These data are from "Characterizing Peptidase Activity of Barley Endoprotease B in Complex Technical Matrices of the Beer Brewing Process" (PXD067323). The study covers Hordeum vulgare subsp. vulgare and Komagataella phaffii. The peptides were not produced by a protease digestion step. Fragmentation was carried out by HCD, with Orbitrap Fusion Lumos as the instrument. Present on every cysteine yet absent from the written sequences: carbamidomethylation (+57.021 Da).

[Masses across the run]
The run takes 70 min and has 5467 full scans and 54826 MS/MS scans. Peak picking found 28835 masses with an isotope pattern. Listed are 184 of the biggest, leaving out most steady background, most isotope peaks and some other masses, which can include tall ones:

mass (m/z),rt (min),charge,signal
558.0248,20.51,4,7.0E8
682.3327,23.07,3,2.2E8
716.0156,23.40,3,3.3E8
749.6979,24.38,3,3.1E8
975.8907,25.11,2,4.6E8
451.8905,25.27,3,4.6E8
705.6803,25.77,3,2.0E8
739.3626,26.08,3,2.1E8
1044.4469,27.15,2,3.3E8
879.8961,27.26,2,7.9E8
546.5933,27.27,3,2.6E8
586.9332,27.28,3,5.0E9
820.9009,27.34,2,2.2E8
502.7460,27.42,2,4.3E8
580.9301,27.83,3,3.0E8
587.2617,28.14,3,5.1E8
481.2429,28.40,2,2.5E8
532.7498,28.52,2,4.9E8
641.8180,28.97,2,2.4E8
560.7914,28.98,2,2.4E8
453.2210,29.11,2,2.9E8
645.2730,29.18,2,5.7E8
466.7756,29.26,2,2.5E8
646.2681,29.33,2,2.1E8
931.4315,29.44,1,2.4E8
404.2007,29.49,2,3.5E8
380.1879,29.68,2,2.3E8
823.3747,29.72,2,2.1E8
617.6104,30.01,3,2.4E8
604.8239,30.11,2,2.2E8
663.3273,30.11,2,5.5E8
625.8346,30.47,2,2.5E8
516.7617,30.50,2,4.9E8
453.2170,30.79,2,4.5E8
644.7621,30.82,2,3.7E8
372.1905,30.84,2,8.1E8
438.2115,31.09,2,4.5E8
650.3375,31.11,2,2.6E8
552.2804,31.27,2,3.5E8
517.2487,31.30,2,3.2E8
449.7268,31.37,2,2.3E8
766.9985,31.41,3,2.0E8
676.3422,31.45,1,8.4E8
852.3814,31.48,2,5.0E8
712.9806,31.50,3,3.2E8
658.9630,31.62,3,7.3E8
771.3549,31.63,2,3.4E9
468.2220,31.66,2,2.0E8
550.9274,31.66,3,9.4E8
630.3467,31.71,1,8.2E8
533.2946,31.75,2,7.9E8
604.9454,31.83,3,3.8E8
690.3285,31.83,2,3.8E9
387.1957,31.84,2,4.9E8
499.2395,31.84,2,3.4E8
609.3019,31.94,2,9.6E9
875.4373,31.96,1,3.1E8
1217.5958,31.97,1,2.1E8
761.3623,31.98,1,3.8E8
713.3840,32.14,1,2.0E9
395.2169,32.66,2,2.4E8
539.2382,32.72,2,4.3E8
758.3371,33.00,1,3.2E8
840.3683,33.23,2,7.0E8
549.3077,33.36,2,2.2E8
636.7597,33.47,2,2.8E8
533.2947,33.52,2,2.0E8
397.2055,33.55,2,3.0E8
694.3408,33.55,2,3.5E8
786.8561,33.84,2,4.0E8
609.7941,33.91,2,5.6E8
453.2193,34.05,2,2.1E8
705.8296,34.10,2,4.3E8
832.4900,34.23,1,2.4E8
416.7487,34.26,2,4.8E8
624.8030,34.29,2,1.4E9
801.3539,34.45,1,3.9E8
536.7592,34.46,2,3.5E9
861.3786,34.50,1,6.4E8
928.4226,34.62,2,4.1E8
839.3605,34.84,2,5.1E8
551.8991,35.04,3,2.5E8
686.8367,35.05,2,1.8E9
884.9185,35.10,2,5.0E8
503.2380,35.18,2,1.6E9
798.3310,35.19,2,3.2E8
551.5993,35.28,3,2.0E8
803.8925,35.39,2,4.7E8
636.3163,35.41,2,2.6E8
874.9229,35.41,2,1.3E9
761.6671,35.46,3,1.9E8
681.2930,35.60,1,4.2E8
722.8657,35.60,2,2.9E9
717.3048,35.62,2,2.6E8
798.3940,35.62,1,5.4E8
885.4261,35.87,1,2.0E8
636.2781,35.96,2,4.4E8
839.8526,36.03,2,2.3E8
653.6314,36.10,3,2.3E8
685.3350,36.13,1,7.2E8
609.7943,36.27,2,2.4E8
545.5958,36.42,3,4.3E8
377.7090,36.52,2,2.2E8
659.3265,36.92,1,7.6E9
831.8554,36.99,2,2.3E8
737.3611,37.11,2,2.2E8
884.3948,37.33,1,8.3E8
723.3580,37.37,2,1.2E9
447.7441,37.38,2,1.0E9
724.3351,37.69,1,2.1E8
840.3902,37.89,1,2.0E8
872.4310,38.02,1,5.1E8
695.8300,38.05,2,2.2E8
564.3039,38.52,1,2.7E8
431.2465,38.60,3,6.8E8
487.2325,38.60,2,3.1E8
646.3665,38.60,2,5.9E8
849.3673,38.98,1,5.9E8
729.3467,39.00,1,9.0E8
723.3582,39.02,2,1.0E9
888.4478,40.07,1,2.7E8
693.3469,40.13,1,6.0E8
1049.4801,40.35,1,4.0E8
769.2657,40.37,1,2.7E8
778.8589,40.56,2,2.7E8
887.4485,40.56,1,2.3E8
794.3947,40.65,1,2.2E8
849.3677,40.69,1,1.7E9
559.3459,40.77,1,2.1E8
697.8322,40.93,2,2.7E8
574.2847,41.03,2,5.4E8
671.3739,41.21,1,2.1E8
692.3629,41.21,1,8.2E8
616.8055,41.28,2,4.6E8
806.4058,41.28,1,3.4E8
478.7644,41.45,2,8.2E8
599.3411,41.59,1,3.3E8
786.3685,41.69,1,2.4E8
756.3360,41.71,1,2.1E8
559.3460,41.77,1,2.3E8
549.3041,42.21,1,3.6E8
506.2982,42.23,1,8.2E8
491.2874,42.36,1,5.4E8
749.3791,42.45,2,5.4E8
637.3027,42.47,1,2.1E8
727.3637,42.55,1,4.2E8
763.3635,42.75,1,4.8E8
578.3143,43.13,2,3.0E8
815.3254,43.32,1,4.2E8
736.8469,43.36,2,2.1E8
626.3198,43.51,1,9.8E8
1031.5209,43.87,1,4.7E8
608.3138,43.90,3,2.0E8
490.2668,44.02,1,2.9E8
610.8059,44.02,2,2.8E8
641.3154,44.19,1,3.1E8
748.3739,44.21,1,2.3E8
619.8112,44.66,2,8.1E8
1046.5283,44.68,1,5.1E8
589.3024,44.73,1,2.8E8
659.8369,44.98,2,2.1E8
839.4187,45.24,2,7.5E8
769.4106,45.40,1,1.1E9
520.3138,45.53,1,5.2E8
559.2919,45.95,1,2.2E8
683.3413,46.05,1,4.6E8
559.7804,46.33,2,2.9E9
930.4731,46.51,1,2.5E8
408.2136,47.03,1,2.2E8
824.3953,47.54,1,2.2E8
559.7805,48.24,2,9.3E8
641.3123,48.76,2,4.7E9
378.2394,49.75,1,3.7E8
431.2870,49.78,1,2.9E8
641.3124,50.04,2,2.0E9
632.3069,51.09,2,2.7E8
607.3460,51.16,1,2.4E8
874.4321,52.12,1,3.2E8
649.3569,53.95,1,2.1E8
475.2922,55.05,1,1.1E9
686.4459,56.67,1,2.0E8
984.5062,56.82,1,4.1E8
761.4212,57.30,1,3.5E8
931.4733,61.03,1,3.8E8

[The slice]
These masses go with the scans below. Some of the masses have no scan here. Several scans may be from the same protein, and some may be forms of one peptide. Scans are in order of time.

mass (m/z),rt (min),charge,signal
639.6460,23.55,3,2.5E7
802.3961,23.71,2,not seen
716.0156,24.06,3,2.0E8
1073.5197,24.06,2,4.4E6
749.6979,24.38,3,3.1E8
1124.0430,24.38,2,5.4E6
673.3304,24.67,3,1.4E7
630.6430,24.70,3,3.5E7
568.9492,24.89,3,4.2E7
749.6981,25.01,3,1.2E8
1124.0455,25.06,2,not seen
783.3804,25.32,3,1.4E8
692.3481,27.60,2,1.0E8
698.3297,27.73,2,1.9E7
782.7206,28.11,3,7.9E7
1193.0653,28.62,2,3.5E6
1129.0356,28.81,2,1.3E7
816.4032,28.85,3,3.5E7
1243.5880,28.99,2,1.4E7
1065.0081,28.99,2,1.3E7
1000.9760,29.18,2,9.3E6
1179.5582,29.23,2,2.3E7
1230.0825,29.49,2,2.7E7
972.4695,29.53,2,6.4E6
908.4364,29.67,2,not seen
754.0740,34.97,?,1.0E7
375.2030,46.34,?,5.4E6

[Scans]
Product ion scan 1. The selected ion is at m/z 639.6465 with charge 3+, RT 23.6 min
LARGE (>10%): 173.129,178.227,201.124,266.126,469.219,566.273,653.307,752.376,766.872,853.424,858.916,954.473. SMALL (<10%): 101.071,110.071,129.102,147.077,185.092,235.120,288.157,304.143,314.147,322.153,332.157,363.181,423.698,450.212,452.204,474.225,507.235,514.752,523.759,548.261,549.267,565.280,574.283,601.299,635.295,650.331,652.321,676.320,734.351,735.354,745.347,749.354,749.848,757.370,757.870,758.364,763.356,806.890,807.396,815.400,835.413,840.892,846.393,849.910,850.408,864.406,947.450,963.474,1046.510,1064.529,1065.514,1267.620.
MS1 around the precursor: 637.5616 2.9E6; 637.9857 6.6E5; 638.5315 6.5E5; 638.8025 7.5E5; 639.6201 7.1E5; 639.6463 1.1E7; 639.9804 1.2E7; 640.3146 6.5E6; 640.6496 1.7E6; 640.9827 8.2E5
Peaks accounted for:
Imm-Q	101.071
Imm-H	110.071
y1+	147.077
a2+	173.129
int SP	185.092
b2+	201.124
int PH	235.120
int HQ	266.126
b3+	288.157
int SPH-H2O	304.143
y3-H2O+	314.147
int SPH	322.153
y3+	332.157
int PHQ	363.181
int SPHQ	450.212
y4+	469.219
b10-H2O++	523.759
int PHQGQ	548.261
y5+	566.273
b11-H2O++	574.283
y6-H2O+	635.295
b6+	650.331
y6+	653.307
int PHQGQQ	676.320
y7-NH3+	735.354
y7+	752.376
y14-H2O++	757.870
y14-NH3++	758.364
y14++	766.872
y15-NH3++	806.890
y15-NH3++ 13C	807.396
y15++	815.400
b8+	835.413
y16-H2O++	849.910
y16-NH3++	850.408
y8+	853.424
y16++	858.916
y9+	954.473
b9+	963.474
b10-H2O+	1046.510
b10+	1064.529
y10-NH3+	1065.514
y12+	1267.620
ID: TVSPHQGQQTTVSPHQGQ, 0.99

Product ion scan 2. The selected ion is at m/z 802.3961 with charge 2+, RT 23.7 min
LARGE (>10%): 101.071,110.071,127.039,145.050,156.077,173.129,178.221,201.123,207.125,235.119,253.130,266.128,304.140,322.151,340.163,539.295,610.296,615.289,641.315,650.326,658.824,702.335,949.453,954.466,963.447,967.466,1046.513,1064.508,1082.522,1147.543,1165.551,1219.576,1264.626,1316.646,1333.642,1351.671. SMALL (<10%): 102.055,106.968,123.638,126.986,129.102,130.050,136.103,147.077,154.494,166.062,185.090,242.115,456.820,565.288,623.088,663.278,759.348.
Relative to scan 1, this peptide measures about 313.14 Da lighter. The peaks in common include that scan's b2+, b6+ and b10+. Moved by the same mass, divided by the ion's charge: scan 1's y4+ to 156.077 (y1+ here), y5+ to 253.130 (y2+ here), y6+ to 340.163 (y3+ here), y12+ to 954.466 (y9+ here), y14++ to 610.296 (y11++ here).
Peaks accounted for:
Imm-Q	101.071
Imm-H	110.071
y1+	156.077
a2+	173.129
int SP	185.090
b2+	201.123
y2-H2O+	235.119
y2+	253.130
y3-H2O+	322.151
y3+	340.163
y11++	610.296
y6+	641.315
b6+	650.326
y12++	658.824
y13++	702.335
y9+	954.466
b9+	963.447
b10-H2O+	1046.513
b10+	1064.508
y10+	1082.522
b11-H2O+	1147.543
b11+	1165.551
y11+	1219.576
b12+	1264.626
y12+	1316.646
b13-H2O+	1333.642
b13+	1351.671
ID: TVSPHQGQQTTVSPH, 0.99

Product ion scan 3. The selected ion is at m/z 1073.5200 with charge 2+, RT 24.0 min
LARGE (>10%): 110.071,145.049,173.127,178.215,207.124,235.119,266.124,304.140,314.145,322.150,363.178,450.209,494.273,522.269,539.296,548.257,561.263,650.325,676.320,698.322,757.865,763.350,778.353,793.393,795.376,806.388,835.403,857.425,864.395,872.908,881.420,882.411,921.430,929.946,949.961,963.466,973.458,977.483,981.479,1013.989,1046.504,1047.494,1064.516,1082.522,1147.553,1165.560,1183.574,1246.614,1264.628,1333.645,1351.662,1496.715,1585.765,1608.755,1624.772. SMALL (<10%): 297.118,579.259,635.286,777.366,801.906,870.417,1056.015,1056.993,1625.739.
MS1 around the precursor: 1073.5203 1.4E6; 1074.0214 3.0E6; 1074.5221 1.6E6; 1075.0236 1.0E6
Relative to scan 1, the neutral mass is about 229.11 Da heavier. Recurring here: that scan's b6+, b8+, b9+ and b10+. Shifted by that mass: scan 1's y3+ to 561.263 (y5+ here), y4+ to 698.322 (y6+ here), y5+ to 795.376 (y7+ here), y6+ to 882.411 (y8+ here), y7+ to 981.479 (y9+ here).
Peaks accounted for:
Imm-H	110.071
a2+	173.127
int PH-CO	207.124
int PH	235.119
int HQ	266.124
int SPH-H2O	304.140
int QGQ	314.145
int SPH	322.150
int PHQ	363.178
int SPHQ	450.209
a5+	494.273
b5+	522.269
int PHQGQ	548.257
y5+	561.263
b6+	650.325
int PHQGQQ	676.320
y6+	698.322
y7-H2O+	777.366
y7-NH3+	778.353
b15++	793.393
y7+	795.376
b8+	835.403
b16++	857.425
y8-H2O+	864.395
y16-NH3++	872.908
y16++	881.420
y8+	882.411
y17-NH3++	921.430
y17++	929.946
b18++	949.961
b9+	963.466
y18++	973.458
y9+	981.479
b19++	1013.989
b10-H2O+	1046.504
b10-NH3+	1047.494
b10+	1064.516
y10+	1082.522
b11-H2O+	1147.553
b11+	1165.560
y11+	1183.574
b12-H2O+	1246.614
b12+	1264.628
b13-H2O+	1333.645
b13+	1351.662
y14+	1496.715
b15+	1585.765
y15+	1624.772
ID: TVSPHQGQQTTVSPHQGQQT, 0.99

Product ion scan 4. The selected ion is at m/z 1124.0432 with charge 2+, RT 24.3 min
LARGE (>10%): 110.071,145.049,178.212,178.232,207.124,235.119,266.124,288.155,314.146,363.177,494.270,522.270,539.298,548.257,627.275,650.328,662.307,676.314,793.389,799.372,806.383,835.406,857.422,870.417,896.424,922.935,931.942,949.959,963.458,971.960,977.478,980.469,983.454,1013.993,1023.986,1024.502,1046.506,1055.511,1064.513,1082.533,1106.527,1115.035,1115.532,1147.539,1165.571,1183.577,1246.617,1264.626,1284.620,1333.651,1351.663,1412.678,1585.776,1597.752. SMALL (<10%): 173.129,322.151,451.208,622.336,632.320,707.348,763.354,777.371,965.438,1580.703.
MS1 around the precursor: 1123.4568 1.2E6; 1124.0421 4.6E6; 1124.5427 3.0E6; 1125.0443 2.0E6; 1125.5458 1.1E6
Compared with scan 3, the neutral mass is about 101.05 Da heavier. Recurring here: that scan's b11+, b12+, b13+, b15+, b15++, b16++, b18++ and b19++. Moved by the same mass: that scan's y5+ to 662.307 (y6+ here), y6+ to 799.372 (y7+ here), y7+ to 896.424 (y8+ here), y8+ to 983.454 (y9+ here), y9+ to 1082.533 (y10+ here).
Peaks accounted for:
Imm-H	110.071
a2+	173.129
int PH-CO	207.124
int PH	235.119
int HQ	266.124
b3+	288.155
int QGQ	314.146
int SPH	322.151
int PHQ	363.177
int HQGQ	451.208
a5+	494.270
b5+	522.270
int PHQGQ	548.257
a6+	622.336
b6-H2O+	632.320
b6+	650.328
y6+	662.307
int PHQGQQ	676.314
b7+	707.348
b15++	793.389
y7+	799.372
b8+	835.406
b16++	857.422
y8+	896.424
y17-H2O++	922.935
y17++	931.942
b18++	949.959
b9+	963.458
y9-H2O+	965.438
y18-NH3++	971.960
y18++	980.469
y9+	983.454
b19++	1013.993
y19++	1023.986
b10-H2O+	1046.506
b20-H2O++	1055.511
b10+	1064.513
y10+	1082.533
prec-H2O++	1115.035
prec-NH3++	1115.532
b11-H2O+	1147.539
b11+	1165.571
y11+	1183.577
b12-H2O+	1246.617
b12+	1264.626
y12+	1284.620
b13-H2O+	1333.651
b13+	1351.663
y13+	1412.678
b15+	1585.776
y15+	1597.752
ID: TVSPHQGQQTTVSPHQGQQTT, 0.99

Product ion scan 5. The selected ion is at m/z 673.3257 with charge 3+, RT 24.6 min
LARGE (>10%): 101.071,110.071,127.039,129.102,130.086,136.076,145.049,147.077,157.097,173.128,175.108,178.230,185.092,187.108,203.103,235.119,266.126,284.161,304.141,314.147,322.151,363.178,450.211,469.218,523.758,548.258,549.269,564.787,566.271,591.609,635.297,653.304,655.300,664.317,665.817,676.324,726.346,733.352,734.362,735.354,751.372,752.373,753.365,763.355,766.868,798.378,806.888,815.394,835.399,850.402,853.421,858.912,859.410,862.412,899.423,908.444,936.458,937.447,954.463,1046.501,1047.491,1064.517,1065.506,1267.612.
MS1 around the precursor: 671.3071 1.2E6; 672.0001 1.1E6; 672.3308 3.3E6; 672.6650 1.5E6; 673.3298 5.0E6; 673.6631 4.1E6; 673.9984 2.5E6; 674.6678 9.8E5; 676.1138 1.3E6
Compared with scan 1, the neutral mass is about 101.04 Da heavier. Recurring here: scan 1's y6+, y7+, y8+, y9+, y12+, y14++, y15++ and y16++. Moved by the same mass: scan 1's b6+ to 751.372 (b7+ here), b8+ to 936.458 (b9+ here), b9+ to 1064.517 (b10+ here).
Peaks accounted for:
Imm-Q	101.071
Imm-H	110.071
y1+	147.077
a2+	175.108
b2-H2O+	185.092
int VS	187.108
b2+	203.103
int PH	235.119
int HQ	266.126
b3-H2O+	284.161
int SPH-H2O	304.141
y3-H2O+	314.147
int SPH	322.151
int PHQ	363.178
int SPHQ	450.211
y4+	469.218
b10-H2O++	523.758
int PHQGQ	548.258
y5+	566.271
y6-H2O+	635.297
y6+	653.304
int PHQGQQ	676.324
y7-H2O+	734.362
b7+	751.372
y7+	752.373
y14++	766.868
y15-NH3++	806.888
y15++	815.394
y16-NH3++	850.402
y8+	853.421
y16++	858.912
y16++ 13C	859.410
y17++	908.444
b9+	936.458
y9-NH3+	937.447
y9+	954.463
b10-H2O+	1046.501
b10-NH3+	1047.491
b10+	1064.517
y10-NH3+	1065.506
y12+	1267.612
ID: TTVSPHQGQQTTVSPHQGQ, 0.99

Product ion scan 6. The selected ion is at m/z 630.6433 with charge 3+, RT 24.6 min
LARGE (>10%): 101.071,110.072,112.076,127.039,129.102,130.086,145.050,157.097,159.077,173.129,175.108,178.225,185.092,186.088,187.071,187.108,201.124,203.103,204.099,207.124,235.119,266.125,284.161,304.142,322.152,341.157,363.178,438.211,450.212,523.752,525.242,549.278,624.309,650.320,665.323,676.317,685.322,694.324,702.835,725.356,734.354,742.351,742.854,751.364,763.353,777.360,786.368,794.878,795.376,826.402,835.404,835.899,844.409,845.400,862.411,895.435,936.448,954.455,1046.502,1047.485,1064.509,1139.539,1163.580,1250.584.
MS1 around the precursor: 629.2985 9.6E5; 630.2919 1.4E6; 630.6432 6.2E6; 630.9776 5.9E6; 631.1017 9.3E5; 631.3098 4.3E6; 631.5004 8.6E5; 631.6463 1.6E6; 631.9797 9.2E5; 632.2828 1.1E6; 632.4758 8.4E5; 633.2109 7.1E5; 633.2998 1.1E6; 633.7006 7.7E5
Compared with scan 5, the neutral mass is about 128.05 Da lighter. Shared peaks include that scan's b2+, b7+, b9+ and b10+. Shifted by that mass, divided by the ion's charge: scan 5's y8+ to 725.356 (y7+ here), y9+ to 826.402 (y8+ here), y14++ to 702.835 (y13++ here), y16++ to 794.878 (y15++ here), y17++ to 844.409 (y16++ here).
Peaks accounted for:
Imm-Q	101.071
Imm-H	110.072
int TV-CO	173.129
a2+	175.108
b2-H2O+	185.092
y2-H2O+	186.088
y2-NH3+	187.071
int VS	187.108
int TV	201.124
b2+	203.103
y2+	204.099
int PH-CO	207.124
int PH	235.119
int HQ	266.125
b3-H2O+	284.161
y6-NH3++	304.142
int SPH	322.152
y3+	341.157
y7++	363.178
y4+	438.211
int SPHQ	450.212
b10-H2O++	523.752
y5+	525.242
y6+	624.309
int PHQGQQ	676.317
y13-NH3++	694.324
y13++	702.835
y7+	725.356
b7-NH3+	734.354
y14-H2O++	742.351
y14-NH3++	742.854
b7+	751.364
y15-NH3++	786.368
y15++	794.878
y15++ 13C	795.376
y8+	826.402
b16-NH3++	835.404
y16-NH3++	835.899
y16++	844.409
b9+	936.448
y9+	954.455
b10-H2O+	1046.502
b10-NH3+	1047.485
b10+	1064.509
y11+	1139.539
y12-NH3+	1250.584
ID: TTVSPHQGQQTTVSPHQG, 0.99

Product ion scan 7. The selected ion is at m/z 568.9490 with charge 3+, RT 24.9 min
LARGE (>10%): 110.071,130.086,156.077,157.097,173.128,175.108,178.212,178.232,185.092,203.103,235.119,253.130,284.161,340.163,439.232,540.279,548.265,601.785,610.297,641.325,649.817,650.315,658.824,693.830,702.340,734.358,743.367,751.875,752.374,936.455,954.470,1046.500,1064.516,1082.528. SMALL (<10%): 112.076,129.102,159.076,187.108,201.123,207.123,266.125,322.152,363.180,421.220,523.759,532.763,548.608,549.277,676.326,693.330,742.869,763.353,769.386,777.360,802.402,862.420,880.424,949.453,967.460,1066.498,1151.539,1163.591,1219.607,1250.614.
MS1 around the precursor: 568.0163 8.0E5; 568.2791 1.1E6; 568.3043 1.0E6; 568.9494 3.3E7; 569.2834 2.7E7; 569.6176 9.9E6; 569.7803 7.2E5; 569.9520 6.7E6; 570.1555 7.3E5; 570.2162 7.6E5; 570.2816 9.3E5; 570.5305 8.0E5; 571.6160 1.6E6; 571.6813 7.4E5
Against scan 2, this peptide measures about 101.05 Da heavier. Shared peaks include scan 2's y2+, y3+, y6+, y9+, y10+, y11++, y12++ and y13++. Shifted by that mass: that scan's b9+ to 1064.516 (b10+ here).
Peaks accounted for:
Imm-H	110.071
y1+	156.077
int TV-CO	173.128
a2+	175.108
b2-H2O+	185.092
int VS	187.108
int TV	201.123
b2+	203.103
y2-H2O+	235.119
y2+	253.130
int HQ	266.125
b3-H2O+	284.161
y3-H2O+	322.152
y3+	340.163
int PHQ	363.180
y4-H2O+	421.220
y4+	439.232
b10-H2O++	523.759
b10++	532.763
y5+	540.279
y11-NH3++	601.785
y11++	610.297
y6+	641.325
y12-H2O++	649.817
y12-NH3++	650.315
y12++	658.824
y13-H2O++	693.330
y13-NH3++	693.830
y13++	702.340
y14-H2O++	742.869
y14-NH3++	743.367
y14++	751.875
y14++ 13C	752.374
y7+	769.386
y15++	802.402
y8-NH3+	880.424
b9+	936.455
y9+	954.470
b10-H2O+	1046.500
b10+	1064.516
y10+	1082.528
ID: TTVSPHQGQQTTVSPH, 0.99

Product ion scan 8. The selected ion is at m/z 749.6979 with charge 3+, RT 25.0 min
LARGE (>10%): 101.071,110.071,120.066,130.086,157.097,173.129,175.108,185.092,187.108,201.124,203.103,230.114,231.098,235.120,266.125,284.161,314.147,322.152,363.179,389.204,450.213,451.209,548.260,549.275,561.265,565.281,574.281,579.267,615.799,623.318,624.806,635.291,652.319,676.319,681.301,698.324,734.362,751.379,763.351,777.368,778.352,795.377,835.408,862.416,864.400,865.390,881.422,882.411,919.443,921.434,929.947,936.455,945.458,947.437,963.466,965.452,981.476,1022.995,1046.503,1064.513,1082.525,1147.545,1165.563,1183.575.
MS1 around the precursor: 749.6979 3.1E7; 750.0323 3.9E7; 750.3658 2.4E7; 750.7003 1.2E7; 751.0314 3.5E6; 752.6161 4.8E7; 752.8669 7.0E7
Compared with scan 3, the neutral mass is about 101.05 Da heavier. Shared peaks include that scan's y6+, y7+, y8+, y9+, y10+, y11+, y16++ and y17++. Shifted by that mass: that scan's b5+ to 623.318 (b6+ here), b6+ to 751.379 (b7+ here), b8+ to 936.455 (b9+ here), b9+ to 1064.513 (b10+ here), b10+ to 1165.563 (b11+ here).
Peaks accounted for:
Imm-Q	101.071
Imm-H	110.071
y1+	120.066
int TV-CO	173.129
a2+	175.108
b2-H2O+	185.092
int VS	187.108
int TV	201.124
b2+	203.103
y2-H2O+	230.114
y2-NH3+	231.098
int PH	235.120
int HQ	266.125
b3-H2O+	284.161
int QGQ	314.147
int SPH	322.152
int PHQ	363.179
b4+	389.204
int SPHQ	450.213
int HQGQ	451.209
int PHQGQ	548.260
y5+	561.265
b11-H2O++	574.281
b6+	623.318
b12-H2O++	624.806
int PHQGQQ	676.319
y6-NH3+	681.301
y6+	698.324
b7+	751.379
y7-H2O+	777.368
y7-NH3+	778.352
y7+	795.377
b16-NH3++	835.408
y8-H2O+	864.400
y8-NH3+	865.390
y16++	881.422
y8+	882.411
y17-NH3++	921.434
y17++	929.947
b9+	936.455
y9-H2O+	963.466
y9+	981.476
y19++	1022.995
b10-H2O+	1046.503
b10+	1064.513
y10+	1082.525
b11-H2O+	1147.545
b11+	1165.563
y11+	1183.575
ID: TTVSPHQGQQTTVSPHQGQQT, 0.99

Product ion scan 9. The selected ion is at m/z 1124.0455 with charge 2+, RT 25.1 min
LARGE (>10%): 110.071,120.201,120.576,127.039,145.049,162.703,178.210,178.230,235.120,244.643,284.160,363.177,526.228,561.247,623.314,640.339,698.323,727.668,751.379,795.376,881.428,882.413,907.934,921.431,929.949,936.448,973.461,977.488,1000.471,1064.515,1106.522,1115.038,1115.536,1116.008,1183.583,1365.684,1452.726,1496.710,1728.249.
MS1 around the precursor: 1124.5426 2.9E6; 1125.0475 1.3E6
The same neutral mass as scan 8, in a different charge state and at about the same time. The peaks in common include that scan's b9+, b10+, y6+, y7+, y8+, y11+, y16++ and y17++.
Peaks accounted for:
Imm-H	110.071
int PH	235.120
b3-H2O+	284.160
int PHQ	363.177
b6+	623.314
y6+	698.323
b7+	751.379
y7+	795.376
y16++	881.428
y8+	882.413
b17++	907.934
y17-NH3++	921.431
y17++	929.949
b9+	936.448
y18++	973.461
b19++	1000.471
b10+	1064.515
prec-H2O++	1115.038
prec-NH3++	1115.536
y11+	1183.583
b13+	1365.684
b14+	1452.726
y14+	1496.710
ID: TTVSPHQGQQTTVSPHQGQQT, 0.99

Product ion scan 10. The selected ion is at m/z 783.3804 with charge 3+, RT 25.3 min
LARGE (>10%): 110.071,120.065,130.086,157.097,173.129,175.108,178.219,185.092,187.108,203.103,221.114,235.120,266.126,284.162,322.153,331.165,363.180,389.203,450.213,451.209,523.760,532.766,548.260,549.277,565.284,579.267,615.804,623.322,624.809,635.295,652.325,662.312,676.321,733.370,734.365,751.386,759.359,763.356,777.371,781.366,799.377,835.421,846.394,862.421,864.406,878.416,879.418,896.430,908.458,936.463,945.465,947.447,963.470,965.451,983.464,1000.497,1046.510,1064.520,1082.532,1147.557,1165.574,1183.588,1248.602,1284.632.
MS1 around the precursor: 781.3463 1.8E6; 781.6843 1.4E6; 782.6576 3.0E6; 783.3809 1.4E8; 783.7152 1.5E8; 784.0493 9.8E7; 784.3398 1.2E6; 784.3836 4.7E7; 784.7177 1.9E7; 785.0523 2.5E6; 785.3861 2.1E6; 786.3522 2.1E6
Relative to scan 9, the neutral mass is about 101.04 Da heavier. Recurring here: that scan's b6+, b7+, b9+ and b10+. Shifted by that mass: scan 9's y6+ to 799.377 (y7+ here), y7+ to 896.430 (y8+ here), y8+ to 983.464 (y9+ here), y11+ to 1284.632 (y12+ here).
Peaks accounted for:
Imm-H	110.071
y1+	120.065
a2+	175.108
b2-H2O+	185.092
int VS	187.108
b2+	203.103
y2+	221.114
int PH	235.120
int HQ	266.126
b3-H2O+	284.162
int SPH	322.153
y3-H2O+	331.165
int PHQ	363.180
b4+	389.203
int SPHQ	450.213
int HQGQ	451.209
b10-H2O++	523.760
b10++	532.766
int PHQGQ	548.260
b6+	623.322
b12-H2O++	624.809
y6+	662.312
int PHQGQQ	676.321
b7-H2O+	733.370
b7-NH3+	734.365
b7+	751.386
prec-H2O+++	777.371
y7-H2O+	781.366
y7+	799.377
y8-H2O+	878.416
y8+	896.430
b9+	936.463
y9-H2O+	965.451
y9+	983.464
b19++	1000.497
b10-H2O+	1046.510
b10+	1064.520
y10+	1082.532
b11-H2O+	1147.557
b11+	1165.574
y11+	1183.588
b12-H2O+	1248.602
y12+	1284.632
ID: TTVSPHQGQQTTVSPHQGQQTT, 0.99

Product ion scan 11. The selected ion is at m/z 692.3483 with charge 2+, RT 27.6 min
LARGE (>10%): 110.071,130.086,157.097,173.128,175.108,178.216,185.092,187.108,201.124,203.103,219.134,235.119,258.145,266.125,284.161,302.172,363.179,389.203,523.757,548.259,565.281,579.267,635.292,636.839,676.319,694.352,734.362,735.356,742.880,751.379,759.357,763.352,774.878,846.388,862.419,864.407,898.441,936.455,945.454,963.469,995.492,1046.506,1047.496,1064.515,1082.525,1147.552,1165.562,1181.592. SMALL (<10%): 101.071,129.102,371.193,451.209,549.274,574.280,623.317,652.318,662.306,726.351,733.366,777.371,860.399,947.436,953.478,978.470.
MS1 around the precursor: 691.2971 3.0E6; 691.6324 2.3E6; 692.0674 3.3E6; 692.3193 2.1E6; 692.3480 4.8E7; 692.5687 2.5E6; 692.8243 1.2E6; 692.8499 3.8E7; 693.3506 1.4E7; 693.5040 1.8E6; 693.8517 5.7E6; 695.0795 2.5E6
Against scan 7, this peptide measures about 321.14 Da lighter. Recurring here: scan 7's b2+, b9+ and b10+. Shifted by that mass: scan 7's y5+ to 219.134 (y2+ here).
Peaks accounted for:
Imm-Q	101.071
Imm-H	110.071
a2+	175.108
b2-H2O+	185.092
int VS	187.108
y2-H2O+	201.124
b2+	203.103
y2+	219.134
int PH	235.119
int HQ	266.125
b3-H2O+	284.161
b3+	302.172
int PHQ	363.179
b4-H2O+	371.193
b4+	389.203
int HQGQ	451.209
b10-H2O++	523.757
int PHQGQ	548.259
b11-H2O++	574.280
b6+	623.317
int PHQGQQ	676.319
b7-H2O+	733.366
b7+	751.379
y8+	898.441
b9+	936.455
y9-NH3+	978.470
y9+	995.492
b10-H2O+	1046.506
b10-NH3+	1047.496
b10+	1064.515
y10+	1082.525
b11-H2O+	1147.552
b11+	1165.562
y11+	1181.592
ID: TTVSPHQGQQTTV, 0.99

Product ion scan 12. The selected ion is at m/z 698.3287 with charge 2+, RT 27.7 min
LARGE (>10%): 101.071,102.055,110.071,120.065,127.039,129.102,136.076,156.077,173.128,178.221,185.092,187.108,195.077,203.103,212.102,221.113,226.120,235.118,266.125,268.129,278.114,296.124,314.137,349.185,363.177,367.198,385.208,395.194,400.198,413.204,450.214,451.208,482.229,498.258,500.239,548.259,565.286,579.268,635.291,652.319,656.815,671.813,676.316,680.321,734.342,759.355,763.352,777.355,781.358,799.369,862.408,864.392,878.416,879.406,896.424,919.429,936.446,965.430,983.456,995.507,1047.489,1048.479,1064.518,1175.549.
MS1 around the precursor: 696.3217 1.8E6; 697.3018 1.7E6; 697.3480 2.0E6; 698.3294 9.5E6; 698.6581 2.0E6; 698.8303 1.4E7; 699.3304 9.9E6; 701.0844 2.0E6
Against scan 4, this peptide measures about 851.43 Da lighter. Recurring here: scan 4's y7+, y8+ and y9+. Shifted by that mass: that scan's b11+ to 314.137 (b3+ here), b12+ to 413.204 (b4+ here), b13+ to 500.239 (b5+ here), b15+ to 734.342 (b7+ here).
Peaks accounted for:
Imm-Q	101.071
y1-H2O+	102.055
Imm-H	110.071
y1+	120.065
a2+	185.092
int VS	187.108
b2-H2O+	195.077
y2-H2O+	203.103
y2+	221.113
int PH	235.118
int HQ	266.125
b3-H2O+	296.124
b3+	314.137
int PHQ	363.177
a4+	385.208
b4-H2O+	395.194
b4+	413.204
int SPHQ	450.214
b9-H2O++	451.208
b5-H2O+	482.229
b5+	500.239
int PHQGQ	548.259
int PHQGQQ	676.316
b7+	734.342
y7-H2O+	781.358
y7+	799.369
b8+	862.408
y8-H2O+	878.416
y8-NH3+	879.406
y8+	896.424
b9+	919.429
y9+	983.456
b10+	1047.489
y10-H2O+	1064.518
b11+	1175.549
ID: [Gln->pyro-Glu]-QTTVSPHQGQQTT, 0.99

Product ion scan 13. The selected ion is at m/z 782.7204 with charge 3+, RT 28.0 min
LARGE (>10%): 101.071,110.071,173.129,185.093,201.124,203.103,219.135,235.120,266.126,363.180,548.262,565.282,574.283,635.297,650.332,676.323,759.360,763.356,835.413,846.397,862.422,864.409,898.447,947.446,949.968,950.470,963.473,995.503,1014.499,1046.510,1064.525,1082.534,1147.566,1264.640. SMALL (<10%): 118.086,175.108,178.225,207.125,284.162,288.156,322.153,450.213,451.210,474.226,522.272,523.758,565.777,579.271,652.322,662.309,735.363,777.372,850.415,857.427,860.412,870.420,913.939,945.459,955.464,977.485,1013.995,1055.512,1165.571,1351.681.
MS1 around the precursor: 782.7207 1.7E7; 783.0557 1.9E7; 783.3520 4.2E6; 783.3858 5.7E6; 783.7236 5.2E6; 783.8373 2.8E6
Against scan 4, the neutral mass is about 99.07 Da heavier. The peaks in common include that scan's b9+, b10+, b11+, b12+, b13+, b16++, b18++ and b19++. Moved by the same mass: that scan's y7+ to 898.447 (y8+ here), y8+ to 995.503 (y9+ here), y9+ to 1082.534 (y10+ here).
Peaks accounted for:
Imm-Q	101.071
Imm-H	110.071
y1+	118.086
a2+	173.129
int TT-CO	175.108
int SP	185.093
b2+	201.124
int TT	203.103
int PH-CO	207.125
y2+	219.135
int PH	235.120
int HQ	266.126
int VSP	284.162
b3+	288.156
int SPH	322.153
int PHQ	363.180
int SPHQ	450.213
int HQGQ	451.210
b5+	522.272
b10-H2O++	523.758
int PHQGQ	548.262
b11-H2O++	574.283
b6+	650.332
int PHQGQQ	676.323
b8+	835.413
b16++	857.427
y8+	898.447
b9-H2O+	945.459
b18++	949.968
b18++ 13C	950.470
b9+	963.473
y9-H2O+	977.485
y9+	995.503
b19++	1013.995
b19++ 13C	1014.499
b10-H2O+	1046.510
b20-H2O++	1055.512
b10+	1064.525
y10+	1082.534
b11-H2O+	1147.566
b11+	1165.571
b12+	1264.640
b13+	1351.681
ID: TVSPHQGQQTTVSPHQGQQTTV, 0.99

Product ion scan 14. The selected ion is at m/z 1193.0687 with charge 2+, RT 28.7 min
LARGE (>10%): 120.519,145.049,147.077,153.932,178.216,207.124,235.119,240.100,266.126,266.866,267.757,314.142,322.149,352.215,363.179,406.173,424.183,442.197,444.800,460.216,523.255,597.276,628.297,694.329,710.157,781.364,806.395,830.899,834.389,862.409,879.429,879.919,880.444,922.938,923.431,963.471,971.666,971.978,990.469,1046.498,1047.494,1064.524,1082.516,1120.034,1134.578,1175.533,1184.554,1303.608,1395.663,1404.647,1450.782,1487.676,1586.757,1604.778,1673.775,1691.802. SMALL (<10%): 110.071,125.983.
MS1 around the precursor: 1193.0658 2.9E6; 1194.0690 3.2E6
Peaks accounted for:
Imm-H	110.071
y1+	147.077
int PH-CO	207.124
int PH	235.119
b2+	240.100
int HQ	266.126
int PHQ	363.179
b4-H2O+	424.183
b4+	442.197
y4+	460.216
b5-H2O+	523.255
y5+	597.276
b6+	628.297
y6+	694.329
y7+	781.364
y15++	830.899
b8+	862.409
y16++	879.429
y8+	880.444
y17++	922.938
b18++	963.471
b9+	990.469
b10+	1047.494
y10-H2O+	1064.524
y10+	1082.516
b21++	1120.034
b11+	1175.533
prec-NH3++	1184.554
b12+	1303.608
y13+	1395.663
b13+	1404.647
b14-H2O+	1487.676
b15-H2O+	1586.757
b15+	1604.778
b16-H2O+	1673.775
b16+	1691.802
ID: [Gln->pyro-Glu]-QQTTVSPHQGQQTTVSPHQGQQ, 0.99

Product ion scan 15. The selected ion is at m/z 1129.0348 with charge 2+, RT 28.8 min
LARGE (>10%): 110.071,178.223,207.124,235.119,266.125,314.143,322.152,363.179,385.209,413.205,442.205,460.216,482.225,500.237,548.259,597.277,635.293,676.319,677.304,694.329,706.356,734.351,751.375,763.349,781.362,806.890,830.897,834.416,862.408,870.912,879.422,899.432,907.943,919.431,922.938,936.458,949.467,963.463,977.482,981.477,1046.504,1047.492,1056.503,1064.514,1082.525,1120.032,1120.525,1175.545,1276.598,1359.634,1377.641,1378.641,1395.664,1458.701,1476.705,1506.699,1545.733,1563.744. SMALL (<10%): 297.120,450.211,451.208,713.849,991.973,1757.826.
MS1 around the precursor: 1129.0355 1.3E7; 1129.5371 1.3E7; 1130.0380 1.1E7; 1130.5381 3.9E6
Against scan 14, this peptide measures about 128.07 Da lighter. Shared peaks include that scan's y4+, y6+, y7+, y10+, y13+, y16++ and y17++. Moved by the same mass: scan 14's b6+ to 500.237 (b5+ here), b8+ to 734.351 (b7+ here), b9+ to 862.408 (b8+ here), b10+ to 919.431 (b9+ here), b12+ to 1175.545 (b11+ here).
Peaks accounted for:
Imm-H	110.071
int PH-CO	207.124
int PH	235.119
int HQ	266.125
int SPH	322.152
int PHQ	363.179
a4+	385.209
b4+	413.205
y4-H2O+	442.205
int SPHQ	450.211
int HQGQ	451.208
y4+	460.216
b5-H2O+	482.225
b5+	500.237
int PHQGQ	548.259
int PHQGQQ	676.319
y6-NH3+	677.304
y6+	694.329
a7+	706.356
b7+	734.351
y7-H2O+	763.349
y7+	781.362
b16++	830.897
a8+	834.416
b8+	862.408
y16-NH3++	870.912
y16++	879.422
b17++	899.432
b9+	919.431
y17++	922.938
b18++	963.463
y9+	981.477
b19++	991.973
b10+	1047.492
y10-H2O+	1064.514
y10+	1082.525
prec-H2O++	1120.032
prec-NH3++	1120.525
b11+	1175.545
b12+	1276.598
b13-H2O+	1359.634
b13+	1377.641
y13-NH3+	1378.641
y13+	1395.664
b14-H2O+	1458.701
b14+	1476.705
y14-NH3+	1506.699
b15-H2O+	1545.733
b15+	1563.744
y16+	1757.826
ID: [Gln->pyro-Glu]-QTTVSPHQGQQTTVSPHQGQQ, 0.99

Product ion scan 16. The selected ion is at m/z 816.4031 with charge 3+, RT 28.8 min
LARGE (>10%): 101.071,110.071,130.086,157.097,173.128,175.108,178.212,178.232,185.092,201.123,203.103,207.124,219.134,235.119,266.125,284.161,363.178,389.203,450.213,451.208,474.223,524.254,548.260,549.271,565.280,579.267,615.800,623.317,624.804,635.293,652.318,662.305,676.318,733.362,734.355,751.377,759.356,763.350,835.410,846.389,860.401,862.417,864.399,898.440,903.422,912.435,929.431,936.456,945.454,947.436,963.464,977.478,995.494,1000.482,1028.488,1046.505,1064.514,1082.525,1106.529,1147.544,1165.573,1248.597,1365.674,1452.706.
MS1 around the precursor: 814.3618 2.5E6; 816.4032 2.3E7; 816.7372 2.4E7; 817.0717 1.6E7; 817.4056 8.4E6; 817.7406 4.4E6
Relative to scan 10, this peptide measures about 99.07 Da heavier. Shared peaks include that scan's b2+, b4+, b6+, b7+, b9+, b10+, b11+ and b19++. Moved by the same mass: scan 10's y1+ to 219.134 (y2+ here), y7+ to 898.440 (y8+ here), y8+ to 995.494 (y9+ here), y9+ to 1082.525 (y10+ here).
Peaks accounted for:
Imm-Q	101.071
Imm-H	110.071
a2+	175.108
b2-H2O+	185.092
y2-H2O+	201.123
b2+	203.103
int PH-CO	207.124
y2+	219.134
int PH	235.119
int HQ	266.125
b3-H2O+	284.161
int PHQ	363.178
b4+	389.203
int SPHQ	450.213
int HQGQ	451.208
b10-NH3++	524.254
int PHQGQ	548.260
b6+	623.317
b12-H2O++	624.804
int PHQGQQ	676.318
b7-H2O+	733.362
b7-NH3+	734.355
b7+	751.377
b16-NH3++	835.410
y8+	898.440
b9+	936.456
y9-H2O+	977.478
y9+	995.494
b19++	1000.482
b10-H2O+	1046.505
b10+	1064.514
y10+	1082.525
b21-NH3++	1106.529
b11-H2O+	1147.544
b11+	1165.573
b12-H2O+	1248.597
b13+	1365.674
b14+	1452.706
ID: TTVSPHQGQQTTVSPHQGQQTTV, 0.99

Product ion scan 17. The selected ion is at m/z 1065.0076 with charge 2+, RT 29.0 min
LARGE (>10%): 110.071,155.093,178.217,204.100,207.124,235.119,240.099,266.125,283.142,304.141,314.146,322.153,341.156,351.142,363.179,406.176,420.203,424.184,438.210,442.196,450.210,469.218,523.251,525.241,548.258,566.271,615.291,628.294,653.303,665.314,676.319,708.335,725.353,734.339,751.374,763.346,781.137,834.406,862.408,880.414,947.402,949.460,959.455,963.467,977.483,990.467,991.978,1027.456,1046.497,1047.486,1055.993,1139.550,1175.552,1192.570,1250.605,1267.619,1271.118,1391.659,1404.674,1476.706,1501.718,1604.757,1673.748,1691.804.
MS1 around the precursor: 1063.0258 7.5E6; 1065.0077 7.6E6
Against scan 14, the neutral mass is about 256.12 Da lighter. Recurring here: that scan's b8+, b9+, b10+, b11+, b13+, b15+, b16+ and b18++. Moved by the same mass: that scan's y4+ to 204.100 (y2+ here), y5+ to 341.156 (y3+ here), y6+ to 438.210 (y4+ here), y7+ to 525.241 (y5+ here), y13+ to 1139.550 (y11+ here).
Peaks accounted for:
Imm-H	110.071
y2+	204.100
b2+	240.099
int SPH-H2O	304.141
int QGQ	314.146
int SPH	322.153
y3+	341.156
int PHQ	363.179
y4-H2O+	420.203
b4-H2O+	424.184
y4+	438.210
b4+	442.196
int SPHQ	450.210
b5-H2O+	523.251
y5+	525.241
int PHQGQ	548.258
b6+	628.294
int PHQGQQ	676.319
y7-NH3+	708.335
b7+	725.353
y14++	751.374
b8+	862.408
b18++	963.467
b9+	990.467
b10+	1047.486
prec-H2O++	1055.993
y11+	1139.550
b11+	1175.552
y12+	1267.619
b13+	1404.674
y14+	1501.718
b15+	1604.757
b16+	1691.804
ID: [Gln->pyro-Glu]-QQTTVSPHQGQQTTVSPHQG, 0.99

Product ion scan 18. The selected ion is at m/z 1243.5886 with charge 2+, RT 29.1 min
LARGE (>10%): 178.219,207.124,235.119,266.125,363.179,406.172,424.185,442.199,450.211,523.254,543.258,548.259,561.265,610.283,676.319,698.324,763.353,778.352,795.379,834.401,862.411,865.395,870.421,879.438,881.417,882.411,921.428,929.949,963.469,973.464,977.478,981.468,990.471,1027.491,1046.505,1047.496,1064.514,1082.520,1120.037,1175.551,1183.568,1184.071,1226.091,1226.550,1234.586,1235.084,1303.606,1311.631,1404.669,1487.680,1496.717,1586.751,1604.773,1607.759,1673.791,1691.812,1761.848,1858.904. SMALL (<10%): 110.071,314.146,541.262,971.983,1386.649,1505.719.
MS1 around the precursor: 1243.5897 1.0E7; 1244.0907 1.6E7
Against scan 14, the neutral mass is about 101.04 Da heavier. Recurring here: that scan's b10+, b11+, b12+, b13+, b15+, b16+, b18++ and b21++. Moved by the same mass: scan 14's y4+ to 561.265 (y5+ here), y5+ to 698.324 (y6+ here), y6+ to 795.379 (y7+ here), y7+ to 882.411 (y8+ here), y8+ to 981.468 (y9+ here).
Peaks accounted for:
Imm-H	110.071
int PH-CO	207.124
int PH	235.119
int HQ	266.125
int QGQ	314.146
int PHQ	363.179
b4-H2O+	424.185
b4+	442.199
int SPHQ	450.211
b5-H2O+	523.254
b5+	541.262
y5-H2O+	543.258
int PHQGQ	548.259
y5+	561.265
b6-H2O+	610.283
int PHQGQQ	676.319
y6+	698.324
y7-NH3+	778.352
y7+	795.379
b8+	862.411
y8-NH3+	865.395
y16++	881.417
y8+	882.411
y17-NH3++	921.428
y17++	929.949
b18++	963.469
y18++	973.464
y9+	981.468
b9+	990.471
b19++	1027.491
b10+	1047.496
y10-H2O+	1064.514
y10+	1082.520
b21++	1120.037
b11+	1175.551
y11+	1183.568
b22++	1184.071
prec-H2O++	1234.586
prec-NH3++	1235.084
b12+	1303.606
y12+	1311.631
b13-H2O+	1386.649
b13+	1404.669
b14-H2O+	1487.680
y14+	1496.717
b14+	1505.719
b15-H2O+	1586.751
b15+	1604.773
y15-NH3+	1607.759
b16-H2O+	1673.791
b16+	1691.812
y16+	1761.848
y17+	1858.904
ID: [Gln->pyro-Glu]-QQTTVSPHQGQQTTVSPHQGQQT, 0.99

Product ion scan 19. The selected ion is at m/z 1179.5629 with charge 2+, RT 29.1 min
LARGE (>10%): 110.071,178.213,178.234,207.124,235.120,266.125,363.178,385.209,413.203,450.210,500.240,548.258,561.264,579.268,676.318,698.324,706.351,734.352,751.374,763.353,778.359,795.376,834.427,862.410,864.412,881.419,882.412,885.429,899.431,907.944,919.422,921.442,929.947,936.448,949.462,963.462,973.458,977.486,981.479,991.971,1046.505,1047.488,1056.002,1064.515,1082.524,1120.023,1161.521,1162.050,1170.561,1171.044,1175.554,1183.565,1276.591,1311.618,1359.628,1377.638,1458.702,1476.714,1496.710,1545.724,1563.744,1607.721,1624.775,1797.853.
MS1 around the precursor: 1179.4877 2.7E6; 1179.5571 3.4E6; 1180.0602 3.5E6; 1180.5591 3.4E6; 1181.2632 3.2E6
Compared with scan 15, this peptide measures about 101.06 Da heavier. Recurring here: that scan's b11+, b12+, b13+, b14+, b15+, b17++, b18++ and b19++. Shifted by that mass: that scan's y4+ to 561.264 (y5+ here), y6+ to 795.376 (y7+ here), y7+ to 882.412 (y8+ here), y9+ to 1082.524 (y10+ here), y10+ to 1183.565 (y11+ here).
Peaks accounted for:
Imm-H	110.071
int PH-CO	207.124
int PH	235.120
int HQ	266.125
int PHQ	363.178
a4+	385.209
b4+	413.203
int SPHQ	450.210
b5+	500.240
int PHQGQ	548.258
y5+	561.264
int PHQGQQ	676.318
y6+	698.324
a7+	706.351
b7+	734.352
y7-NH3+	778.359
y7+	795.376
b8+	862.410
y16++	881.419
y8+	882.412
b17++	899.431
b9+	919.422
y17-NH3++	921.442
y17++	929.947
b18++	963.462
y18++	973.458
y9+	981.479
b19++	991.971
b10+	1047.488
b20++	1056.002
y10-H2O+	1064.515
y10+	1082.524
b21++	1120.023
prec-H2O++	1170.561
prec-NH3++	1171.044
b11+	1175.554
y11+	1183.565
b12+	1276.591
y12+	1311.618
b13-H2O+	1359.628
b13+	1377.638
b14-H2O+	1458.702
b14+	1476.714
y14+	1496.710
b15-H2O+	1545.724
b15+	1563.744
y15+	1624.775
b17+	1797.853
ID: [Gln->pyro-Glu]-QTTVSPHQGQQTTVSPHQGQQT, 0.99

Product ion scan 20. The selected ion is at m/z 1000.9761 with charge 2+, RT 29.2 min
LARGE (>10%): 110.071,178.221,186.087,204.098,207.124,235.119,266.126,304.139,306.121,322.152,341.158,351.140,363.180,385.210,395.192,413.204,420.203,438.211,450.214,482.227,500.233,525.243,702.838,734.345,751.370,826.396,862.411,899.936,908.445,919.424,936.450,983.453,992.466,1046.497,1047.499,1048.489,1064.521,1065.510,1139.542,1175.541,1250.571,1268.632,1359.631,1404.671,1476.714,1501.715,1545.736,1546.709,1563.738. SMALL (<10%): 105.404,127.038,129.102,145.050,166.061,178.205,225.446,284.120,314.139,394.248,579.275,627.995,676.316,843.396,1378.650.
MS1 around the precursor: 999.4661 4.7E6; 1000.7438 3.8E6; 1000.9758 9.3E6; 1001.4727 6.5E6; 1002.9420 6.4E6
Relative to scan 17, the neutral mass is about 128.06 Da lighter. The peaks in common include scan 17's y2+, y3+, y4+, y5+, y11+, y14+ and y14++. Shifted by that mass: that scan's b4+ to 314.139 (b3+ here), b6+ to 500.233 (b5+ here), b8+ to 734.345 (b7+ here), b9+ to 862.411 (b8+ here), b10+ to 919.424 (b9+ here).
Peaks accounted for:
Imm-H	110.071
y2-H2O+	186.087
y2+	204.098
int PH-CO	207.124
int PH	235.119
int HQ	266.126
int SPH-H2O	304.139
b3+	314.139
int SPH	322.152
y3+	341.158
int PHQ	363.180
a4+	385.210
b4-H2O+	395.192
b4+	413.204
y4-H2O+	420.203
y4+	438.211
int SPHQ	450.214
b5-H2O+	482.227
b5+	500.233
y5+	525.243
b6-H2O+	579.275
int PHQGQQ	676.316
y13++	702.838
b7+	734.345
y14++	751.370
y8+	826.396
b8+	862.411
b9+	919.424
y9-H2O+	936.450
prec-NH3++	992.466
b10+	1047.499
y10-H2O+	1064.521
y10-NH3+	1065.510
y11+	1139.542
b11+	1175.541
y12-NH3+	1250.571
b13-H2O+	1359.631
y13+	1404.671
b14+	1476.714
y14+	1501.715
b15-H2O+	1545.736
b15-NH3+	1546.709
b15+	1563.738
ID: [Gln->pyro-Glu]-QTTVSPHQGQQTTVSPHQG, 0.99

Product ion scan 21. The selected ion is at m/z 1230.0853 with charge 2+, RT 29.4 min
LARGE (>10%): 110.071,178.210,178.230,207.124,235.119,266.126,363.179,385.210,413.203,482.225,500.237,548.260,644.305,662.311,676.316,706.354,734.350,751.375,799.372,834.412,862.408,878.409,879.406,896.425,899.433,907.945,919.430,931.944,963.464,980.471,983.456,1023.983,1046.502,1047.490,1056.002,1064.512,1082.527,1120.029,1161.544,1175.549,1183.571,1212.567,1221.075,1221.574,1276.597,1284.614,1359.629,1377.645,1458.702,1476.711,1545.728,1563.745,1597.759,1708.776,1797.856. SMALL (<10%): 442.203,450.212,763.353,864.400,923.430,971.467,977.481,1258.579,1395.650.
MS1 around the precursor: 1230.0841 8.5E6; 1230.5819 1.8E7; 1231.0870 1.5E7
Relative to scan 19, the neutral mass is about 101.04 Da heavier. Recurring here: that scan's b13+, b14+, b15+, b17+, b17++, b18++, b20++ and b21++. Shifted by that mass: that scan's y5+ to 662.311 (y6+ here), y6+ to 799.372 (y7+ here), y7+ to 896.425 (y8+ here), y8+ to 983.456 (y9+ here), y9+ to 1082.527 (y10+ here).
Peaks accounted for:
Imm-H	110.071
int PH-CO	207.124
int PH	235.119
int HQ	266.126
int PHQ	363.179
a4+	385.210
b4+	413.203
int QGQQ	442.203
int SPHQ	450.212
b5-H2O+	482.225
b5+	500.237
int PHQGQ	548.260
y6-H2O+	644.305
y6+	662.311
int PHQGQQ	676.316
a7+	706.354
b7+	734.350
y7+	799.372
a8+	834.412
b8+	862.408
y8-H2O+	878.409
y8-NH3+	879.406
y8+	896.425
b17++	899.433
b9+	919.430
y17-NH3++	923.430
y17++	931.944
b18++	963.464
y18-H2O++	971.467
y18++	980.471
y9+	983.456
y19++	1023.983
b10+	1047.490
b20++	1056.002
y10-H2O+	1064.512
y10+	1082.527
b21++	1120.029
b22-H2O++	1161.544
b11+	1175.549
y11+	1183.571
prec-H2O++	1221.075
prec-NH3++	1221.574
b12-H2O+	1258.579
b12+	1276.597
y12+	1284.614
b13-H2O+	1359.629
b13+	1377.645
y13-NH3+	1395.650
b14-H2O+	1458.702
b14+	1476.711
b15-H2O+	1545.728
b15+	1563.745
y15+	1597.759
b17+	1797.856
ID: [Gln->pyro-Glu]-QTTVSPHQGQQTTVSPHQGQQTT, 0.99

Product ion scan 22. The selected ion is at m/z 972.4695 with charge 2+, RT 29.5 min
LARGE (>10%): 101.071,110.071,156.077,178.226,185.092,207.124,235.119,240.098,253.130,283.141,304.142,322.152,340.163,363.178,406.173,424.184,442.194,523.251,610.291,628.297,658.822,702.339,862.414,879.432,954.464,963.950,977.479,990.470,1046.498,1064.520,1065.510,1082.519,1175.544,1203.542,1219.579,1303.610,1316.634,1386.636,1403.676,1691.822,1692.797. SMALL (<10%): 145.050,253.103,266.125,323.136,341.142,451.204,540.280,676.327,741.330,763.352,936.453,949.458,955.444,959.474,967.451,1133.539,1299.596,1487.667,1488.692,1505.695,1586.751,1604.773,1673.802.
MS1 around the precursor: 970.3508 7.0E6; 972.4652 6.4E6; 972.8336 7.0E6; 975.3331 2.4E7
Relative to scan 17, the neutral mass is about 185.08 Da lighter. Recurring here: that scan's b2+, b4+, b6+, b8+, b9+, b11+, b15+ and b16+. Moved by the same mass: scan 17's y3+ to 156.077 (y1+ here), y4+ to 253.130 (y2+ here), y5+ to 340.163 (y3+ here), y11+ to 954.464 (y9+ here), y12+ to 1082.519 (y10+ here).
Peaks accounted for:
Imm-Q	101.071
Imm-H	110.071
y1+	156.077
int SP	185.092
y2-H2O+	235.119
b2+	240.098
y2+	253.130
int HQ	266.125
y3-H2O+	322.152
b3-H2O+	323.136
y3+	340.163
b3+	341.142
int PHQ	363.178
b4-H2O+	424.184
b4+	442.194
int HQGQ	451.204
b5-H2O+	523.251
y5+	540.280
y11++	610.291
b6+	628.297
y12++	658.822
y13++	702.339
b8+	862.414
y8-H2O+	879.432
y9-H2O+	936.453
y9+	954.464
prec-NH3++	963.950
b9+	990.470
y10-H2O+	1064.520
y10-NH3+	1065.510
y10+	1082.519
b11+	1175.544
y11+	1219.579
y12-NH3+	1299.596
b12+	1303.610
y12+	1316.634
b13-H2O+	1386.636
y13+	1403.676
b14-H2O+	1487.667
b14-NH3+	1488.692
b14+	1505.695
b15-H2O+	1586.751
b15+	1604.773
b16-H2O+	1673.802
b16+	1691.822
ID: [Gln->pyro-Glu]-QQTTVSPHQGQQTTVSPH, 0.99

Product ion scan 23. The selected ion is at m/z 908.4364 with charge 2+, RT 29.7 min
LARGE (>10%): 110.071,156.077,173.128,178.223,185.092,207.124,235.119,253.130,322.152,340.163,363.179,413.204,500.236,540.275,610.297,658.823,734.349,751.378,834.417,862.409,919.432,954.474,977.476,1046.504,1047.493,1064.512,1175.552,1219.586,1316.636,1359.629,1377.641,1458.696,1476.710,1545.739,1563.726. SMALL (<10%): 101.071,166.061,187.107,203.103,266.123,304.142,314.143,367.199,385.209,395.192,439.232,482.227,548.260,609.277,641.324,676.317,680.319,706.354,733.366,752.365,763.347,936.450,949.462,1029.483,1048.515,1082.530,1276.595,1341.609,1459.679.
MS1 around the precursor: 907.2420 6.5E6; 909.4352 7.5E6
Compared with scan 22, the neutral mass is about 128.07 Da lighter. Shared peaks include that scan's y3+, y5+, y9+, y10+, y11+, y11++, y12+ and y12++. Shifted by that mass: that scan's b6+ to 500.236 (b5+ here), b8+ to 734.349 (b7+ here), b9+ to 862.409 (b8+ here), b11+ to 1047.493 (b10+ here), b12+ to 1175.552 (b11+ here).
Peaks accounted for:
Imm-Q	101.071
Imm-H	110.071
y1+	156.077
a2+	185.092
int VS	187.107
int TT	203.103
y2-H2O+	235.119
y2+	253.130
int HQ	266.123
y3-H2O+	322.152
y3+	340.163
int PHQ	363.179
a4+	385.209
b4-H2O+	395.192
b4+	413.204
y4+	439.232
b5-H2O+	482.227
b5+	500.236
y5+	540.275
int PHQGQ	548.260
y11++	610.297
y6+	641.324
y12++	658.823
int PHQGQQ	676.317
b13-H2O++	680.319
a7+	706.354
b7+	734.349
y7-H2O+	751.378
y7-NH3+	752.365
a8+	834.417
b8+	862.409
b9+	919.432
y9-H2O+	936.450
y9+	954.474
b10-H2O+	1029.483
b10+	1047.493
y10-H2O+	1064.512
y10+	1082.530
b11+	1175.552
y11+	1219.586
b12+	1276.595
y12+	1316.636
b13-H2O+	1359.629
b13+	1377.641
b14-H2O+	1458.696
b14-NH3+	1459.679
b14+	1476.710
b15-H2O+	1545.739
ID: [Gln->pyro-Glu]-QTTVSPHQGQQTTVSPH, 0.99

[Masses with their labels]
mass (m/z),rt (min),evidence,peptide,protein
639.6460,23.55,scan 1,TVSPHQGQQTTVSPHQGQ,Predicted protein (F2EA67)
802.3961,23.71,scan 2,TVSPHQGQQTTVSPH,Predicted protein (F2EA67)
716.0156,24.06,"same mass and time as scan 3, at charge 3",TVSPHQGQQTTVSPHQGQQT,Predicted protein (F2EA67)
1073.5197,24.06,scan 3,TVSPHQGQQTTVSPHQGQQT,Predicted protein (F2EA67)
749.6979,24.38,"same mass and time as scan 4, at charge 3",TVSPHQGQQTTVSPHQGQQTT,Predicted protein (F2EA67)
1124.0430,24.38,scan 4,TVSPHQGQQTTVSPHQGQQTT,Predicted protein (F2EA67)
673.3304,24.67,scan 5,TTVSPHQGQQTTVSPHQGQ,Predicted protein (F2EA67)
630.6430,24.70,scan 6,TTVSPHQGQQTTVSPHQG,Predicted protein (F2EA67)
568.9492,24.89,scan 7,TTVSPHQGQQTTVSPH,Predicted protein (F2EA67)
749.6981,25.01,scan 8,TTVSPHQGQQTTVSPHQGQQT,Predicted protein (F2EA67)
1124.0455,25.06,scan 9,TTVSPHQGQQTTVSPHQGQQT,Predicted protein (F2EA67)
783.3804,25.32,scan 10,TTVSPHQGQQTTVSPHQGQQTT,Predicted protein (F2EA67)
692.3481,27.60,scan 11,TTVSPHQGQQTTV,Predicted protein (F2EA67)
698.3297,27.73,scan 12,[Gln->pyro-Glu]-QTTVSPHQGQQTT,Predicted protein (F2EA67)
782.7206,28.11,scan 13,TVSPHQGQQTTVSPHQGQQTTV,Predicted protein (F2EA67)
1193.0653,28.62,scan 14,[Gln->pyro-Glu]-QQTTVSPHQGQQTTVSPHQGQQ,Predicted protein (F2EA67)
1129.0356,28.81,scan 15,[Gln->pyro-Glu]-QTTVSPHQGQQTTVSPHQGQQ,Predicted protein (F2EA67)
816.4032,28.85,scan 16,TTVSPHQGQQTTVSPHQGQQTTV,Predicted protein (F2EA67)
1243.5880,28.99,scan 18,[Gln->pyro-Glu]-QQTTVSPHQGQQTTVSPHQGQQT,Predicted protein (F2EA67)
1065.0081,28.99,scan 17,[Gln->pyro-Glu]-QQTTVSPHQGQQTTVSPHQG,Predicted protein (F2EA67)
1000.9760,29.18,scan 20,[Gln->pyro-Glu]-QTTVSPHQGQQTTVSPHQG,Predicted protein (F2EA67)
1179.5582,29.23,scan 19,[Gln->pyro-Glu]-QTTVSPHQGQQTTVSPHQGQQT,Predicted protein (F2EA67)
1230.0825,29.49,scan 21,[Gln->pyro-Glu]-QTTVSPHQGQQTTVSPHQGQQTT,Predicted protein (F2EA67)
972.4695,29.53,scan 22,[Gln->pyro-Glu]-QQTTVSPHQGQQTTVSPH,Predicted protein (F2EA67)
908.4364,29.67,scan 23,[Gln->pyro-Glu]-QTTVSPHQGQQTTVSPH,Predicted protein (F2EA67)
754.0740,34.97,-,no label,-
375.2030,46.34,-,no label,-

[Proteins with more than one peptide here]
- Scans 1, 2, 3, 4, 5, 6, 7, 8, 9, 10, 11, 12, 13, 14, 15, 16, 17, 18, 19, 20, 21, 22 and 23: 22 peptides of Predicted protein (F2EA67, Hordeum vulgare). These scans cover residues 535-559 of its 747 residues.